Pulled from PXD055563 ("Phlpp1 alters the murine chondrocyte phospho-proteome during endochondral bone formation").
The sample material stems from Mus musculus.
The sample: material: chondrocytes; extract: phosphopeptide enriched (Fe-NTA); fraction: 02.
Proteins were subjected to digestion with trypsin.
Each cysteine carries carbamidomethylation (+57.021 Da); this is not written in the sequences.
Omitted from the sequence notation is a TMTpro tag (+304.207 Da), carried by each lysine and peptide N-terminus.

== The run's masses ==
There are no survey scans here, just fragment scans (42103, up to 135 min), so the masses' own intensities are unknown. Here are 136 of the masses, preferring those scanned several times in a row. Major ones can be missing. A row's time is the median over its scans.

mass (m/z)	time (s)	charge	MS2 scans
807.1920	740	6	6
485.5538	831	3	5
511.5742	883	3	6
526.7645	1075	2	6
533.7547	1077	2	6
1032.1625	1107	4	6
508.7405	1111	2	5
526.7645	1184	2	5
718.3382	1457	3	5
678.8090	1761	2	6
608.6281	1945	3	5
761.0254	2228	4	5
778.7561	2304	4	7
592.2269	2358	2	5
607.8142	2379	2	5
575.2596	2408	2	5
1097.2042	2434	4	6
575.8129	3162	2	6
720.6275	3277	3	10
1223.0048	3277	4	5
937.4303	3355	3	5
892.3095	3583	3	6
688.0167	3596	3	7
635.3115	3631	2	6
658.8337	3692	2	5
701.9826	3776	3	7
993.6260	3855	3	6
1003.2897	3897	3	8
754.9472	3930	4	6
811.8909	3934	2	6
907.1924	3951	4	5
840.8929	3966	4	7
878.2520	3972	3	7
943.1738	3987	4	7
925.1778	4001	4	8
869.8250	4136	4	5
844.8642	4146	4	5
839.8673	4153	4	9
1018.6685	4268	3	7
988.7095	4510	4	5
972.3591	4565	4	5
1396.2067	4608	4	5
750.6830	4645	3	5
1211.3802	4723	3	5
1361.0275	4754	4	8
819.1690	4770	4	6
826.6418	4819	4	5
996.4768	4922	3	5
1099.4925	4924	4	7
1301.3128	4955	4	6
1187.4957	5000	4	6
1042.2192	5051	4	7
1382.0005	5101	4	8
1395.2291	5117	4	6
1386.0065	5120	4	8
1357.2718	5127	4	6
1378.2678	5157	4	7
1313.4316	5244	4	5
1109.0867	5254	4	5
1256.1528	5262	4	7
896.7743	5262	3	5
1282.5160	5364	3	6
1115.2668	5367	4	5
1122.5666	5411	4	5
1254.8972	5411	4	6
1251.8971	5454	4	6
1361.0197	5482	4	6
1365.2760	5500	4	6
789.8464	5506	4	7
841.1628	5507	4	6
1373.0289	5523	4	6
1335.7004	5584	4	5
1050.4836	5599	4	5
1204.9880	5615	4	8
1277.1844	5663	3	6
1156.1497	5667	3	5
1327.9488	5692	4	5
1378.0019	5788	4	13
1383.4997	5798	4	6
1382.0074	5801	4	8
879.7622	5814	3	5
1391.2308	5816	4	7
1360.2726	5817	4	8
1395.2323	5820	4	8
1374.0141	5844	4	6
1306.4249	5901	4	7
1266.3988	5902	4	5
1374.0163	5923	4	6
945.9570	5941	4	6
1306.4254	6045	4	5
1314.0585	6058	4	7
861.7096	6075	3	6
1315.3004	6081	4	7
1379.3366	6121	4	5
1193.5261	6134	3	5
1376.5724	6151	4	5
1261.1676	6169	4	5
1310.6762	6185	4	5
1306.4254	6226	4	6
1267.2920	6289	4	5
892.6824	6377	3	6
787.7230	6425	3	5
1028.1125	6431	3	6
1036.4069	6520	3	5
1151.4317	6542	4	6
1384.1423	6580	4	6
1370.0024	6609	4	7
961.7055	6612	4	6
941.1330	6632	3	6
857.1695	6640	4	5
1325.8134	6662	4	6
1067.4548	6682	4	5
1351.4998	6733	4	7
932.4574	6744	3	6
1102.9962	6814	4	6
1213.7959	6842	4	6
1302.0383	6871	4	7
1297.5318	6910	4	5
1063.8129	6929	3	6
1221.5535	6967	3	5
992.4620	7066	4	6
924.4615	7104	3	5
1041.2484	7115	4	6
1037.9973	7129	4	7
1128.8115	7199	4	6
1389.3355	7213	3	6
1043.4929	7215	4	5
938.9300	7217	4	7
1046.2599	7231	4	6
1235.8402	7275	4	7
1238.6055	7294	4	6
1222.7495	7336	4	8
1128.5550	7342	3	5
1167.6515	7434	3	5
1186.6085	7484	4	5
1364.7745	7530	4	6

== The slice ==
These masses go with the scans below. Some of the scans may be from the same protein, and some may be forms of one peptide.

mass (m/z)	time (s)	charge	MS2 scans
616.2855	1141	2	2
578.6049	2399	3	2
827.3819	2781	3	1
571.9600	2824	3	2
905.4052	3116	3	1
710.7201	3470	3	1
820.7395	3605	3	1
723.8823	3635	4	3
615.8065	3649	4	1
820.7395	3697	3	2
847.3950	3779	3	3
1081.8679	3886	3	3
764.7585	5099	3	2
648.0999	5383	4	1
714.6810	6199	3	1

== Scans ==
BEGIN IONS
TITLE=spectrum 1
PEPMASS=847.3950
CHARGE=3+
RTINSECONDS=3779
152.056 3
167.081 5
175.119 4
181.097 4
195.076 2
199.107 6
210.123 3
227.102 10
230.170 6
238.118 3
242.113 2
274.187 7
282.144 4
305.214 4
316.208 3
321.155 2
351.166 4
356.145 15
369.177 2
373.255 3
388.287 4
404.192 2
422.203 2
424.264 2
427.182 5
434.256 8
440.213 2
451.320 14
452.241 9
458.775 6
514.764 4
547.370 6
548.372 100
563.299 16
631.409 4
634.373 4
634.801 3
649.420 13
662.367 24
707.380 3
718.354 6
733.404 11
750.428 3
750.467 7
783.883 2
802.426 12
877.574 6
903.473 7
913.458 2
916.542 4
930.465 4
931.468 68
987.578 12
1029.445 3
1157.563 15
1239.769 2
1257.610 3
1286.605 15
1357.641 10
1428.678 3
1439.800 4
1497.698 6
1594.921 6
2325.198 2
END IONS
ID: EEVAS[Phospho]EPEEAAS[Phospho]PTTPK
Confidence in the match: high
Marked peaks: y2 at 548.372, b6-H3PO4 at 931.468, b3 at 662.367, b2 at 563.299, EPE internal at 356.145, b8-H3PO4 at 1157.563, b9-H3PO4 at 1286.605, y1 at 451.320, y3 at 649.420, b5-H3PO4 at 802.426, y7-H3PO4 at 987.578, b4 at 733.404, b10-H3PO4 at 1357.641, EP internal at 227.102, b1 at 434.256, y4 at 750.467, PT internal at 199.107, y6-H3PO4++ at 458.775, PEEA internal at 427.182, tag ion at 305.214, PT-H2O internal at 181.097, y6-H3PO4 at 916.542, a3 at 634.373, y3-H2O at 631.409, b11-H3PO4 at 1428.678, y11-H3PO4++ at 707.380, y3-H2O++ at 316.208, y9-NH3++ at 634.801, b6 at 1029.445, y5++ at 424.264

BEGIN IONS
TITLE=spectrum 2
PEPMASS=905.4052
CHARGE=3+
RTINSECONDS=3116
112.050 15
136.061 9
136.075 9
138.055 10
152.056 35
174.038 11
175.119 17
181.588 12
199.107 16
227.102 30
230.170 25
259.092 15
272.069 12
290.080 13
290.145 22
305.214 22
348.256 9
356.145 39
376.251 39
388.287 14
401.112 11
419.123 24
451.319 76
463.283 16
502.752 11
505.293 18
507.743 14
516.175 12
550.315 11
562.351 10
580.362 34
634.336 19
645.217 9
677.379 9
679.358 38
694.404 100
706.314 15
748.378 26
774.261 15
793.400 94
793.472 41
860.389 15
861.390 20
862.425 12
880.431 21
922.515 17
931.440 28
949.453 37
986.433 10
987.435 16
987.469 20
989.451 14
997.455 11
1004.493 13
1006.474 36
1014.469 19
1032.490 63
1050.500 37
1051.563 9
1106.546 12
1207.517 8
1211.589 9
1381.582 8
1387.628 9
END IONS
ID: ASSENSS[Phospho]TPEECEEVNEK
Confidence in the match: low
Competing matches: ASSENSST[Phospho]PEECEEVNEK - low
Same sequence; the site is what is uncertain.
Marked peaks (top candidate): y3 at 694.404, b5 at 793.400, y1 at 451.319, y4 at 793.472, b1 at 376.251, PEE internal at 356.145, b4 at 679.358, b7-H3PO4 at 949.453, b8-H3PO4 at 1050.500, y2 at 580.362, PE internal at 227.102, EEC internal at 419.123, tag ion at 305.214, b6 at 880.431, y5 at 922.515, TP internal at 199.107, b2 at 463.283, PEECEE internal at 774.261, EE internal at 259.092, EC internal at 290.080, PEEC internal at 516.175, b6-H2O at 862.425, EC-H2O internal at 272.069, b3 at 550.315, EEC-H2O internal at 401.112, y2-H2O at 562.351, y3-NH3 at 677.379, a1 at 348.256, PEECE internal at 645.217, y6 at 1051.563, y7 at 1211.589

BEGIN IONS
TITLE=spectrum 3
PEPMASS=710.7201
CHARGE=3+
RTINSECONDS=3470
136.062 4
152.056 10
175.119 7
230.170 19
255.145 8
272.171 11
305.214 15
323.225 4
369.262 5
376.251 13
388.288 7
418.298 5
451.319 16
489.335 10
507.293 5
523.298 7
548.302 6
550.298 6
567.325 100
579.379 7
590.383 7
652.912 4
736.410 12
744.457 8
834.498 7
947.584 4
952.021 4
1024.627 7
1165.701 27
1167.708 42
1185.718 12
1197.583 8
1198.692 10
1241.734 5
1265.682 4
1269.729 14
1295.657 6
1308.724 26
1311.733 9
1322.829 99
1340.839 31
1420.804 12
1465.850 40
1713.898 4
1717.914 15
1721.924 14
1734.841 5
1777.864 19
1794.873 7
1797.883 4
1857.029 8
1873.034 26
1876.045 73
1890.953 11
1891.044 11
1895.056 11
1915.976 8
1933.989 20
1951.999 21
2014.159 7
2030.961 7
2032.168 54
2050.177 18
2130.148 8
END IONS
ID: KASESSALT[Phospho]PPTPR
Confidence in the match: high
Marked peaks: y5 at 567.325, b9-H3PO4 at 1465.850, tag ion at 305.214, b7 at 1269.729, y2 at 272.171, b6 at 1198.692, parent at 2130.148, y2-NH3 at 255.145, b4 at 1024.627, y1 at 175.119, y5-NH3 at 550.298, y13-H3PO4 at 1295.657, b1++ at 369.262, a7 at 1241.734

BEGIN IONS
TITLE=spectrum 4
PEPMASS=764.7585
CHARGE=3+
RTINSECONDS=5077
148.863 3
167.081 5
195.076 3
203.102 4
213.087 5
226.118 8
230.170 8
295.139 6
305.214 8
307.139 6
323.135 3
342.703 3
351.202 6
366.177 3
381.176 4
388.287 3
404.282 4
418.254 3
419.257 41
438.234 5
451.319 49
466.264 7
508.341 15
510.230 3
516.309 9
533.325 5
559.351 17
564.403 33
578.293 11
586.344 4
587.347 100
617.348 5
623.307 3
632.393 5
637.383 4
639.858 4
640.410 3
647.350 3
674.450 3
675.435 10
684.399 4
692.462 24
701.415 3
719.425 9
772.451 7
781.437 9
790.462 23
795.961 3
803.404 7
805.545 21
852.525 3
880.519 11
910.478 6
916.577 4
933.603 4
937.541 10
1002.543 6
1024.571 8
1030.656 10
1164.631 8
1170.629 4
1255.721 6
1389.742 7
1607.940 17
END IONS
ID: NPAPPVGSAS[Phospho]PQLQIK
Confidence in the match: fairly high
Marked peaks: b3 at 587.347, y1 at 451.319, b1 at 419.257, y2 at 564.403, y3 at 692.462, y4 at 805.545, a3 at 559.351, y13-H3PO4 at 1607.940, b6 at 880.519, b7 at 937.541, y6 at 1030.656, y3-NH3 at 675.435, b2 at 516.309, b8 at 1024.571, tag ion at 305.214, b10-H3PO4 at 1164.631, PQ internal at 226.118, b12-H3PO4 at 1389.742, PPVG internal at 351.202, PPVGS internal at 438.234, y5 at 933.603, y5-NH3 at 916.577, b4 at 684.399, y3-H2O at 674.450, a6 at 852.525

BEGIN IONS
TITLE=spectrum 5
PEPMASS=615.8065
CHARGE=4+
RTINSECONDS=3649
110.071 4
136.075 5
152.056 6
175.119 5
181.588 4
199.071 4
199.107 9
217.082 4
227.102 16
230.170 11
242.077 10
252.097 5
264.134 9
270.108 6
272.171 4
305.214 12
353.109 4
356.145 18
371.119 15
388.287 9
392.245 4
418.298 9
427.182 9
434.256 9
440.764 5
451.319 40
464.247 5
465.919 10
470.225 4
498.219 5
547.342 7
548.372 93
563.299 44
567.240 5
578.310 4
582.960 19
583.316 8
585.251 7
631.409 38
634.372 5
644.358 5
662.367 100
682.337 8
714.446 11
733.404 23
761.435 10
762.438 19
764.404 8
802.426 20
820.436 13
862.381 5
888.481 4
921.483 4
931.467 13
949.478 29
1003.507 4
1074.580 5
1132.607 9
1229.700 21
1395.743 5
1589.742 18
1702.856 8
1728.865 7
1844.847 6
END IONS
Compared with scan 1, the neutral mass is about 79.97 Da lighter. Shared peaks include that scan's b1, b2, b3, b4, y1 and y2. Moved by the same mass: scan 1's b6 to 949.478.
ID: EEVASEPEEAASPTT[Phospho]PK
Confidence in the match: fairly high
Marked peaks: b3 at 662.367, y2 at 548.372, b2 at 563.299, y1 at 451.319, y3-H3PO4 at 631.409, b6 at 949.478, b4 at 733.404, b5-H2O at 802.426, EPE internal at 356.145, EP internal at 227.102, b5 at 820.436, b6-H2O at 931.467, tag ion at 305.214, b1 at 434.256, PT internal at 199.107, PEEA internal at 427.182, PEEAAS internal at 585.251, a3 at 634.372, b3-H2O at 644.358, y5++ at 464.247, PEEAA internal at 498.219, SE internal at 217.082, a6 at 921.483, SE-H2O internal at 199.071

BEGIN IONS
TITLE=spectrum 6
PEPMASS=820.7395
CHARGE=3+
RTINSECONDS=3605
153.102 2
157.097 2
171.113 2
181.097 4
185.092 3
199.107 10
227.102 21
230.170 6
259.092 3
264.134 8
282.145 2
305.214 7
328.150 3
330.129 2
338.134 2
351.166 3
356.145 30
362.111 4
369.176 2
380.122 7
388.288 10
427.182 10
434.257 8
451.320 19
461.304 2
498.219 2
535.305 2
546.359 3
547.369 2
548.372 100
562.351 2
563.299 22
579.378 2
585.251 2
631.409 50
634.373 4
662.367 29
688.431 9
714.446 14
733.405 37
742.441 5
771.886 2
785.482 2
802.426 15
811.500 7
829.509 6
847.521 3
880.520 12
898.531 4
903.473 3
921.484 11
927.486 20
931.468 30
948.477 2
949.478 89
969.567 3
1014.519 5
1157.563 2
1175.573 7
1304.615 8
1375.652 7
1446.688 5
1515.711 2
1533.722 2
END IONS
The same neutral mass as scan 5, at another charge. The peaks in common include that scan's b1, b2, b3, b4, b6, y1 and y2.
ID: EEVASEPEEAASPTT[Phospho]PK
Confidence in the match: fairly high
Marked peaks: y2 at 548.372, b6 at 949.478, y3-H3PO4 at 631.409, b4 at 733.405, EPE internal at 356.145, b6-H2O at 931.468, b3 at 662.367, b2 at 563.299, EP internal at 227.102, y5 at 927.486, y1 at 451.320, b5-H2O at 802.426, a6 at 921.484, PEEA internal at 427.182, PT internal at 199.107, b9 at 1304.615, b1 at 434.257, PTT[Phospho] internal at 380.122, tag ion at 305.214, b8 at 1175.573, b10 at 1375.652, y5-H3PO4 at 829.509, y6 at 1014.519, b11 at 1446.688, a3 at 634.373, PT-H2O internal at 181.097, PTT[Phospho]-H2O internal at 362.111, SP internal at 185.092, EE internal at 259.092, b8-H2O at 1157.563, EEA internal at 330.129, EPE-H2O internal at 338.134, b12 at 1533.722, b12-H2O at 1515.711, a2 at 535.305, SP-CO internal at 157.097, PEEAAS internal at 585.251, PEEAA internal at 498.219, VA internal at 171.113

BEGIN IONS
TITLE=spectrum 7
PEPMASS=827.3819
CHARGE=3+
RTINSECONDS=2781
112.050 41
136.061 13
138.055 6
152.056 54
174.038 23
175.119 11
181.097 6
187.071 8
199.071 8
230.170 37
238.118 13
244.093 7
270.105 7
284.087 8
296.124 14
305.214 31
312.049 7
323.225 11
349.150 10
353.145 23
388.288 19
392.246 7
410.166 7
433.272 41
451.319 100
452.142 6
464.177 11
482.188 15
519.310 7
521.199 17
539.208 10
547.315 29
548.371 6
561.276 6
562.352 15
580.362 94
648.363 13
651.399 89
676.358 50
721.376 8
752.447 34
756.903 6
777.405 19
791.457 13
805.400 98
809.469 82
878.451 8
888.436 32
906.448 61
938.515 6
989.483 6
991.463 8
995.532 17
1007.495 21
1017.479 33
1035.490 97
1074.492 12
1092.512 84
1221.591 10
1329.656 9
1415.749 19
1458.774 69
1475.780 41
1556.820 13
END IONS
ID: QNEETEGPT[Phospho]DGEGTAEK
Confidence in the match: high
Marked peaks: y1 at 451.319, b4 at 805.400, b6 at 1035.490, y2 at 580.362, y3 at 651.399, b7 at 1092.512, y5 at 809.469, b5 at 906.448, b3 at 676.358, b1 at 433.272, y4 at 752.447, b6-H2O at 1017.479, b5-H2O at 888.436, tag ion at 305.214, b2 at 547.315, a6 at 1007.495, a4 at 777.405, y7 at 995.532, y2-H2O at 562.352, a3 at 648.363, y5-H2O at 791.457, b7-H2O at 1074.492, a5 at 878.451, EG internal at 187.071, NE internal at 244.093, y6 at 938.515

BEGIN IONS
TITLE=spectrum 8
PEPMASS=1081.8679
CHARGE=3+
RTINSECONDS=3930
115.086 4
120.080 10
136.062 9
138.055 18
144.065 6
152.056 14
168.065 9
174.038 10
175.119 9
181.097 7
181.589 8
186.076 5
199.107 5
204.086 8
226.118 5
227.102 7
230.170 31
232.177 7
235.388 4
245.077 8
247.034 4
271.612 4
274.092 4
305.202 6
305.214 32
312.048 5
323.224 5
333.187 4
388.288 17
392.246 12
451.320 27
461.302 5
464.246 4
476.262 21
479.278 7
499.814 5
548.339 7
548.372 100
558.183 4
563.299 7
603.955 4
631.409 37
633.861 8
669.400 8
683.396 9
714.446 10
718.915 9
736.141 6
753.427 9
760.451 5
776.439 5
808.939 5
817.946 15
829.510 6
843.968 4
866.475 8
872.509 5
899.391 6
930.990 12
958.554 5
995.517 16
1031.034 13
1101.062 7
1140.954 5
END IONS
Against scan 5, this peptide measures about 783.38 Da heavier. The peaks in common include scan 5's y1, y2 and y5++.
ID: SSPKEEVAS[Phospho]EPEEAASPTT[Phospho]PK
Confidence in the match: fairly high
Marked peaks: y2 at 548.372, y3-H3PO4 at 631.409, tag ion at 305.214, y1 at 451.320, b13-H3PO4++ at 995.517, b10-H3PO4++ at 817.946, b14-H3PO4++ at 1031.034, b1 at 392.246, b12-H3PO4++ at 930.990, b9-H3PO4++ at 753.427, b8++ at 718.915, b7++ at 683.396, b6++ at 633.861, b11-H3PO4++ at 866.475, b2 at 479.278, EP internal at 227.102, a3 at 548.339, PT-H2O internal at 181.097, y5-H3PO4 at 829.510, PT internal at 199.107, PKEEVA internal at 958.554, y5++ at 464.246

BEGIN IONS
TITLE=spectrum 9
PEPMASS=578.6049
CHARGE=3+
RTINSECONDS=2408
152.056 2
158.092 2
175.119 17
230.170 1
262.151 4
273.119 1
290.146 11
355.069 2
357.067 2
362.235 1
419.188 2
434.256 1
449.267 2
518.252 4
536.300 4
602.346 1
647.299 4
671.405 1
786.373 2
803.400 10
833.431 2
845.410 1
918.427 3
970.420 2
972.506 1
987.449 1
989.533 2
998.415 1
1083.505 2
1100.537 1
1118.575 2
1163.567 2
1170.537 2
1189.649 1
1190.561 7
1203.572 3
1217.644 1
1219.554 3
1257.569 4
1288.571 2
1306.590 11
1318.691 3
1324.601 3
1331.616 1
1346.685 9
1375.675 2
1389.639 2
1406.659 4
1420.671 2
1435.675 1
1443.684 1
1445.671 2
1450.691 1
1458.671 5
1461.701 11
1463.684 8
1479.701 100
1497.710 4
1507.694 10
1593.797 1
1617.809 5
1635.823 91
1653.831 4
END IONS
ID: GSSLS[Phospho]DREVEDR
Confidence in the match: high
Marked peaks: y1 at 175.119, b11-H3PO4 at 1461.701, y2 at 290.146, y6 at 803.400, b10-H3PO4 at 1346.685, y5 at 647.299, y4 at 518.252, b3 at 536.300, y7 at 918.427, b6-H3PO4 at 833.431, y1-NH3 at 158.092, y6-NH3 at 786.373, b8-H3PO4 at 1118.575, b2 at 449.267, y3 at 419.188, b7-H3PO4 at 989.533, y9-H3PO4 at 1100.537, y2-NH3 at 273.119, y8-H3PO4 at 987.449, b9-H3PO4 at 1217.644, b1 at 362.235

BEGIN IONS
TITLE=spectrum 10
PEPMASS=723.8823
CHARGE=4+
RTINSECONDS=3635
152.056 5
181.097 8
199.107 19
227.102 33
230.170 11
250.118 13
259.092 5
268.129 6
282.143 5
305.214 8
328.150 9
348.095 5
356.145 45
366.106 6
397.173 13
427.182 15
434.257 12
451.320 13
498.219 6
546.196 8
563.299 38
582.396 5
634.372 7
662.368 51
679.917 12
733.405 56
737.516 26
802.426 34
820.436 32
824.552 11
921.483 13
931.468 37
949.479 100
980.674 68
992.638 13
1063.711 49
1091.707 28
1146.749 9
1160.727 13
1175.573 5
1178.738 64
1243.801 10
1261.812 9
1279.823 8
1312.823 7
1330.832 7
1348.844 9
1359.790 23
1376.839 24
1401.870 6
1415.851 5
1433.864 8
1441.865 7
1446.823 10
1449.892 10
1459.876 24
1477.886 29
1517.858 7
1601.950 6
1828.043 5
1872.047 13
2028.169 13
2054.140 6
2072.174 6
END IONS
Relative to scan 1, this peptide measures about 352.34 Da heavier. Shared peaks include scan 1's b1, b2, b3, b4 and y1.
ID: EEVASEPEEAASPTT[Phospho]PKK
Confidence in the match: medium
Competing matches: EEVASEPEEAAS[Phospho]PTTPKK - very low
Same sequence; the site is what is uncertain.
Marked peaks (top candidate): b6 at 949.479, y3 at 980.674, b4 at 733.405, b3 at 662.368, y4-H3PO4 at 1063.711, EPE internal at 356.145, b2 at 563.299, b6-H2O at 931.468, b5-H2O at 802.426, EP internal at 227.102, b5 at 820.436, y6 at 1359.790, PT internal at 199.107, PEEA internal at 427.182, a6 at 921.483, y1 at 451.320, b1 at 434.257, y7 at 1446.823, y6-H3PO4 at 1261.812, y7-H3PO4 at 1348.844, tag ion at 305.214, PT-H2O internal at 181.097, a3 at 634.372, y8 at 1517.858, PEEAA internal at 498.219, EE internal at 259.092, b8 at 1175.573

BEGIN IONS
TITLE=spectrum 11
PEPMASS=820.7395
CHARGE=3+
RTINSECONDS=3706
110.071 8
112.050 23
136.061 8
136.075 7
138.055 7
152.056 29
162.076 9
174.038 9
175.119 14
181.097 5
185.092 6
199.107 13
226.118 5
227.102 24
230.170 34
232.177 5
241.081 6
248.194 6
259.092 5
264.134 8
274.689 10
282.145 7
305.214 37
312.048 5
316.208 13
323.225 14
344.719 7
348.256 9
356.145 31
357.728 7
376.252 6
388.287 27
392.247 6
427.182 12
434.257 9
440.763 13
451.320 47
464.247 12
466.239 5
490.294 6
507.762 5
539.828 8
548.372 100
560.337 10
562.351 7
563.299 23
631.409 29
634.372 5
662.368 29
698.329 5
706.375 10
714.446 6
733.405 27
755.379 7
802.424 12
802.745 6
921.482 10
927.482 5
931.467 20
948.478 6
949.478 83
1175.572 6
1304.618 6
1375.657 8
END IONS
The same precursor as scan 6, but 2 min later. Recurring here: scan 6's b4, b6, b8, b9, b10, y1, y2 and y5.
ID: EEVASEPEEAASPTT[Phospho]PK
Confidence in the match: high
Marked peaks: y2 at 548.372, b6 at 949.478, y1 at 451.320, tag ion at 305.214, EPE internal at 356.145, b3 at 662.368, y3-H3PO4 at 631.409, b4 at 733.405, EP internal at 227.102, b2 at 563.299, b6-H2O at 931.467, y3-H3PO4++ at 316.208, PT internal at 199.107, y5++ at 464.247, b5-H2O at 802.424, PEEA internal at 427.182, y2++ at 274.689, a6 at 921.482, b1 at 434.257, b10 at 1375.657, EE-H2O internal at 241.081, b9 at 1304.618, b8 at 1175.572, SP internal at 185.092, y6++ at 507.762, y5 at 927.482, a3 at 634.372, PT-H2O internal at 181.097, EE internal at 259.092

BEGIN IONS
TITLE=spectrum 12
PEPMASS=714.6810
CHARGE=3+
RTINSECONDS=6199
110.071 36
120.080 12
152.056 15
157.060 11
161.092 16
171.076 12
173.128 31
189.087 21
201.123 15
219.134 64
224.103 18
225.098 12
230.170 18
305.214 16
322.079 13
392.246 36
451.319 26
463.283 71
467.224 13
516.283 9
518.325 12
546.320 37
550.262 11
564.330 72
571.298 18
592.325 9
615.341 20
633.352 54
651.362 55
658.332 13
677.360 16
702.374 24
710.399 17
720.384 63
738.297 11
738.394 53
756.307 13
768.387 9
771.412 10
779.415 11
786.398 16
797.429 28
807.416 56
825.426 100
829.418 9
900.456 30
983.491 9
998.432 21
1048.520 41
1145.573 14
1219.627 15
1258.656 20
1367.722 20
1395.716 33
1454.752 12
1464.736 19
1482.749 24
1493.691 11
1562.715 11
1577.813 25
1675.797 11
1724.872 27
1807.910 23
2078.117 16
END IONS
ID: SATSSSPGS[Phospho]PLHSLETSL
Confidence in the match: medium
Competing matches: SATSSSPGS[Phospho]PIHSLETSL - very low
These differ only by I and L, which have the same mass.
Marked peaks (top candidate): b6 at 825.426, b3 at 564.330, b2 at 463.283, y2 at 219.134, b5-H2O at 720.384, b6-H2O at 807.416, b4 at 651.362, b4-H2O at 633.352, b5 at 738.394, b9-H3PO4 at 1048.520, b3-H2O at 546.320, immonium H at 110.071, b1 at 392.246, b12-H3PO4 at 1395.716, a6 at 797.429, b15-H3PO4 at 1724.872, b13-H3PO4 at 1482.749, TS internal at 189.087, b11-H3PO4 at 1258.656, a5 at 710.399, TS-CO internal at 161.092, PLHSLE internal at 677.360, y7 at 786.398, tag ion at 305.214, y2-H2O at 201.123, y12-H3PO4 at 1219.627, b10-H3PO4 at 1145.573, HSLE internal at 467.224, PGS[Phospho] internal at 322.079, TS-H2O internal at 171.076, HS internal at 225.098, b14-H2O at 1675.797, b12 at 1493.691, b13-H2O at 1562.715, y7-H2O at 768.387

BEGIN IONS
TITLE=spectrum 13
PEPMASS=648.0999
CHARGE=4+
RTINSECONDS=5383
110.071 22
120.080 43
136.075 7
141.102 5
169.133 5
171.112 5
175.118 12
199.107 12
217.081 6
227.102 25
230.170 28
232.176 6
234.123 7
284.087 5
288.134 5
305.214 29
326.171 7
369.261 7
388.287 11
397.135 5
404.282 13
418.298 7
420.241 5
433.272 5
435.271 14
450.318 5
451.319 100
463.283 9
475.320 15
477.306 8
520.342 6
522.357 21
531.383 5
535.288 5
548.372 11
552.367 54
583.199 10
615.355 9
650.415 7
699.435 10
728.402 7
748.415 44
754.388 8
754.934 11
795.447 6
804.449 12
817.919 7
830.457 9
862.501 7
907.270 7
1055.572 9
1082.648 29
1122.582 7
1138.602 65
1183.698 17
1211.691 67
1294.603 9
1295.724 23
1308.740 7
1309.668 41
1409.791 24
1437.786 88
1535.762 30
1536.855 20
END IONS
ID: KFS[Phospho]EEPEVAANFTK
Confidence in the match: high
Marked peaks: y1 at 451.319, b7-H3PO4 at 1437.786, b5-H3PO4 at 1211.691, y2 at 552.367, immonium F at 120.080, b5 at 1309.668, b7 at 1535.762, tag ion at 305.214, b4-H3PO4 at 1082.648, EP internal at 227.102, b8-H3PO4 at 1536.855, b9-H3PO4++ at 804.449, EP-CO internal at 199.107, y3 at 699.435, b3-H3PO4++ at 477.306, b1++ at 369.261, b6-H3PO4 at 1308.740, PEV internal at 326.171, b8++ at 817.919, VA internal at 171.112

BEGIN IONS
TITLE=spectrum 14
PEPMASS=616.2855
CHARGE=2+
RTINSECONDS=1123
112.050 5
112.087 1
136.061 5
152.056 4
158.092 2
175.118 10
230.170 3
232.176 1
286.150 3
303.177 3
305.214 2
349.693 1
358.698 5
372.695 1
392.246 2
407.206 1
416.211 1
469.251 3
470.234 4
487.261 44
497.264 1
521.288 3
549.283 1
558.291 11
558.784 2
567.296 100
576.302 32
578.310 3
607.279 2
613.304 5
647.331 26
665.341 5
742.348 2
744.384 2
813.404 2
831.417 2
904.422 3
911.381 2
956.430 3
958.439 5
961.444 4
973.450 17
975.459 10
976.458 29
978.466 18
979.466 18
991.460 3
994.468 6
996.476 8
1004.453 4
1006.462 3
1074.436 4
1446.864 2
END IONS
ID: SESGT[Phospho]NPR
Confidence in the match: medium
Competing matches: SES[Phospho]GTNPR - very low
Same sequence; the site is what is uncertain.
Marked peaks (top candidate): parent-H3PO4++ at 567.296, b4-H2O at 647.331, y1 at 175.118, b4 at 665.341, y6-H3PO4 at 613.304, b2 at 521.288, y4-H3PO4 at 469.251, b1 at 392.246, tag ion at 305.214, parent-H2O++ at 607.279, y7-H3PO4 at 742.348, y1-NH3 at 158.092, immonium R-NH3 at 112.087

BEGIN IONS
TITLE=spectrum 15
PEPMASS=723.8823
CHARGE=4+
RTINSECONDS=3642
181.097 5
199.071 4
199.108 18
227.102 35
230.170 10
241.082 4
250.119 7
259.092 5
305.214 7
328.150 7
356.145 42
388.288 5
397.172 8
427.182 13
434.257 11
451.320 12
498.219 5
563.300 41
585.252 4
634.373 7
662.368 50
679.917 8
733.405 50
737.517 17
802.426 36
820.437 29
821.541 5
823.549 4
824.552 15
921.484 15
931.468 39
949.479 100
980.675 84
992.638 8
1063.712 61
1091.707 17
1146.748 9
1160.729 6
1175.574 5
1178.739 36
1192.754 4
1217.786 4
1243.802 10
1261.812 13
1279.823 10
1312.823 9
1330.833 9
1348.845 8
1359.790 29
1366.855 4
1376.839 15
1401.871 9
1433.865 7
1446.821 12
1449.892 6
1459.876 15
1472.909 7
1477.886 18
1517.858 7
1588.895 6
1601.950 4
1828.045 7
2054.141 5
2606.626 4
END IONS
Against scan 1, this peptide measures about 352.34 Da heavier. The peaks in common include that scan's b1, b2, b3, b4 and y1.
ID: EEVASEPEEAASPTT[Phospho]PKK
Confidence in the match: fairly high
Competing matches: EEVASEPEEAAS[Phospho]PTTPKK - very low
Same sequence; the site is what is uncertain.
Marked peaks (top candidate): b6 at 949.479, y3 at 980.675, y4-H3PO4 at 1063.712, b4 at 733.405, b3 at 662.368, EPE internal at 356.145, b2 at 563.300, b6-H2O at 931.468, b5-H2O at 802.426, EP internal at 227.102, y6 at 1359.790, b5 at 820.437, PT internal at 199.108, a6 at 921.484, PEEA internal at 427.182, y6-H3PO4 at 1261.812, y1 at 451.320, y7 at 1446.821, b1 at 434.257, y7-H3PO4 at 1348.845, y8 at 1517.858, a3 at 634.373, tag ion at 305.214, y9 at 1588.895, PEEAA internal at 498.219, PT-H2O internal at 181.097, b8 at 1175.574, EE internal at 259.092, PEEAAS internal at 585.252, EE-H2O internal at 241.082

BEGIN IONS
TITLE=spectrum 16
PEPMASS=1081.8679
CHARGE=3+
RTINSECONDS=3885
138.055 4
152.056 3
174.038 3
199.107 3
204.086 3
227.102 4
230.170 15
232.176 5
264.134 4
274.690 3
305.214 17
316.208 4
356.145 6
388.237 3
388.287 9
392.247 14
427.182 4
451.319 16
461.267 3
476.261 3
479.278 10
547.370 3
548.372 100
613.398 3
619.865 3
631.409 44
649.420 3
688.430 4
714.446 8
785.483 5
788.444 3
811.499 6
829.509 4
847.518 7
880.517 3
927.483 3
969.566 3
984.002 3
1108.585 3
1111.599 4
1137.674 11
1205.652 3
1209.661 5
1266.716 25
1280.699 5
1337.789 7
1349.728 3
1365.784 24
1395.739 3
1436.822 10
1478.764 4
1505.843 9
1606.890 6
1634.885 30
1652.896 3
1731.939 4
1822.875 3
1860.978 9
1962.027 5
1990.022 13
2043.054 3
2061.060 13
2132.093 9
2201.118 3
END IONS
ID: SSPKEEVAS[Phospho]EPEEAAS[Phospho]PTTPK
Confidence in the match: low
Competing matches: SSPKEEVASEPEEAAS[Phospho]PTT[Phospho]PK - very low; SSPKEEVAS[Phospho]EPEEAASPTT[Phospho]PK - very low
Same sequence; the site is what is uncertain.
Marked peaks (top candidate): y2 at 548.372, y3-H2O at 631.409, b10-H3PO4 at 1634.885, b6 at 1266.716, b7 at 1365.784, tag ion at 305.214, y1 at 451.319, b1 at 392.247, b14-H3PO4 at 2061.060, b13-H3PO4 at 1990.022, b5 at 1137.674, b8 at 1436.822, b2 at 479.278, b12-H3PO4 at 1860.978, b9-H3PO4 at 1505.843, b15-H3PO4 at 2132.093, a7 at 1337.789, y5 at 847.518, EPE internal at 356.145, b11-H3PO4 at 1731.939, y5-H2O at 829.509, y3-H2O++ at 316.208, EP internal at 227.102, PEEA internal at 427.182, PT internal at 199.107, PKEE internal at 788.444, y3 at 649.420, y2++ at 274.690, b2-H2O at 461.267

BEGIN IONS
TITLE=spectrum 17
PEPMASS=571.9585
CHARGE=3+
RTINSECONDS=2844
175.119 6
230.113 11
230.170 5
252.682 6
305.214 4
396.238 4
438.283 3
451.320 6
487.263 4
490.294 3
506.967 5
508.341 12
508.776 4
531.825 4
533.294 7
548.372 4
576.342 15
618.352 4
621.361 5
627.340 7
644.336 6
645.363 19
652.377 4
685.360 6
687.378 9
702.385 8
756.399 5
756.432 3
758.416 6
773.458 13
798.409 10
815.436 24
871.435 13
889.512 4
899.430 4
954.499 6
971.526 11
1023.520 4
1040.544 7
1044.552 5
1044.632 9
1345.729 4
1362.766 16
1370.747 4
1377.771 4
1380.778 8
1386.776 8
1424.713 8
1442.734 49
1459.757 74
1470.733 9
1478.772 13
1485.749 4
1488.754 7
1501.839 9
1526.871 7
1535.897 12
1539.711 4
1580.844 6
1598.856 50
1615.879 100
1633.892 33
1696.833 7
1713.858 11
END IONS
ID: RDS[Phospho]GVGASLTRPN
Confidence in the match: high
Marked peaks: y8 at 815.436, b3-H3PO4 at 645.363, b2 at 576.342, a5 at 871.435, y2 at 230.113, y10 at 971.526, parent at 1713.858, y8-NH3 at 798.409, y6 at 687.378, b4-H3PO4 at 702.385, b11-H3PO4 at 1386.776, y11-H3PO4 at 1040.544, y7 at 758.416, y10-NH3 at 954.499, b8-H3PO4++ at 508.776, tag ion at 305.214, y4 at 487.263, b5 at 899.430

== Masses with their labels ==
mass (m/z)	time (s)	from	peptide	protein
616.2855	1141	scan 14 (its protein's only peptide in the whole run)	SESGT[Phospho]NPR (site uncertain)	Nfx1 (rests on one peptide)
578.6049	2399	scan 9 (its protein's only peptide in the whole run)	GSSLS[Phospho]DREVEDR	Dync2i1 (rests on one peptide)
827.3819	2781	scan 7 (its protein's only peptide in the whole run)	QNEETEGPT[Phospho]DGEGTAEK	Rreb1 (rests on one peptide)
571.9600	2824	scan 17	RDS[Phospho]GVGASLTRPN	Stard13
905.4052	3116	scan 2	ASSENSS[Phospho]TPEECEEVNEK (site uncertain)	Nop56
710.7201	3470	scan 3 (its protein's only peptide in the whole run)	KASESSALT[Phospho]PPTPR	Micall1 (rests on one peptide)
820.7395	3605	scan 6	EEVASEPEEAASPTT[Phospho]PK	Nop56
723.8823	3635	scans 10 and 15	EEVASEPEEAASPTT[Phospho]PKK (site uncertain)	Nop56
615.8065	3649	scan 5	EEVASEPEEAASPTT[Phospho]PK	Nop56
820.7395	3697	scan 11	EEVASEPEEAASPTT[Phospho]PK	Nop56
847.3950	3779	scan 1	EEVAS[Phospho]EPEEAAS[Phospho]PTTPK	Nop56
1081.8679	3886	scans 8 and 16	SSPKEEVAS[Phospho]EPEEAASPTT[Phospho]PK	Nop56
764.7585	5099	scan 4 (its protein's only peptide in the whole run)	NPAPPVGSAS[Phospho]PQLQIK	Micall1 (rests on one peptide)
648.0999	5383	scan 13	KFS[Phospho]EEPEVAANFTK	Nop56
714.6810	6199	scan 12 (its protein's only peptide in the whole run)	SATSSSPGS[Phospho]PLHSLETSL (I or L uncertain)	Atp2b1 (or a close relative) (rests on one peptide)

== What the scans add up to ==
- Scans 1, 2, 5, 6, 8, 10, 11, 13, 15 and 16: 5 peptides of Nucleolar protein 56 (Nop56, Q9D6Z1). These scans cover residues 460-477, 528-549 and 552-565 of its 580 residues.
- Scans 3 and 4: 2 peptides of MICAL-like protein 1 (Micall1, Q8BGT6). These scans cover residues 303-316 and 619-634 of its 870 residues.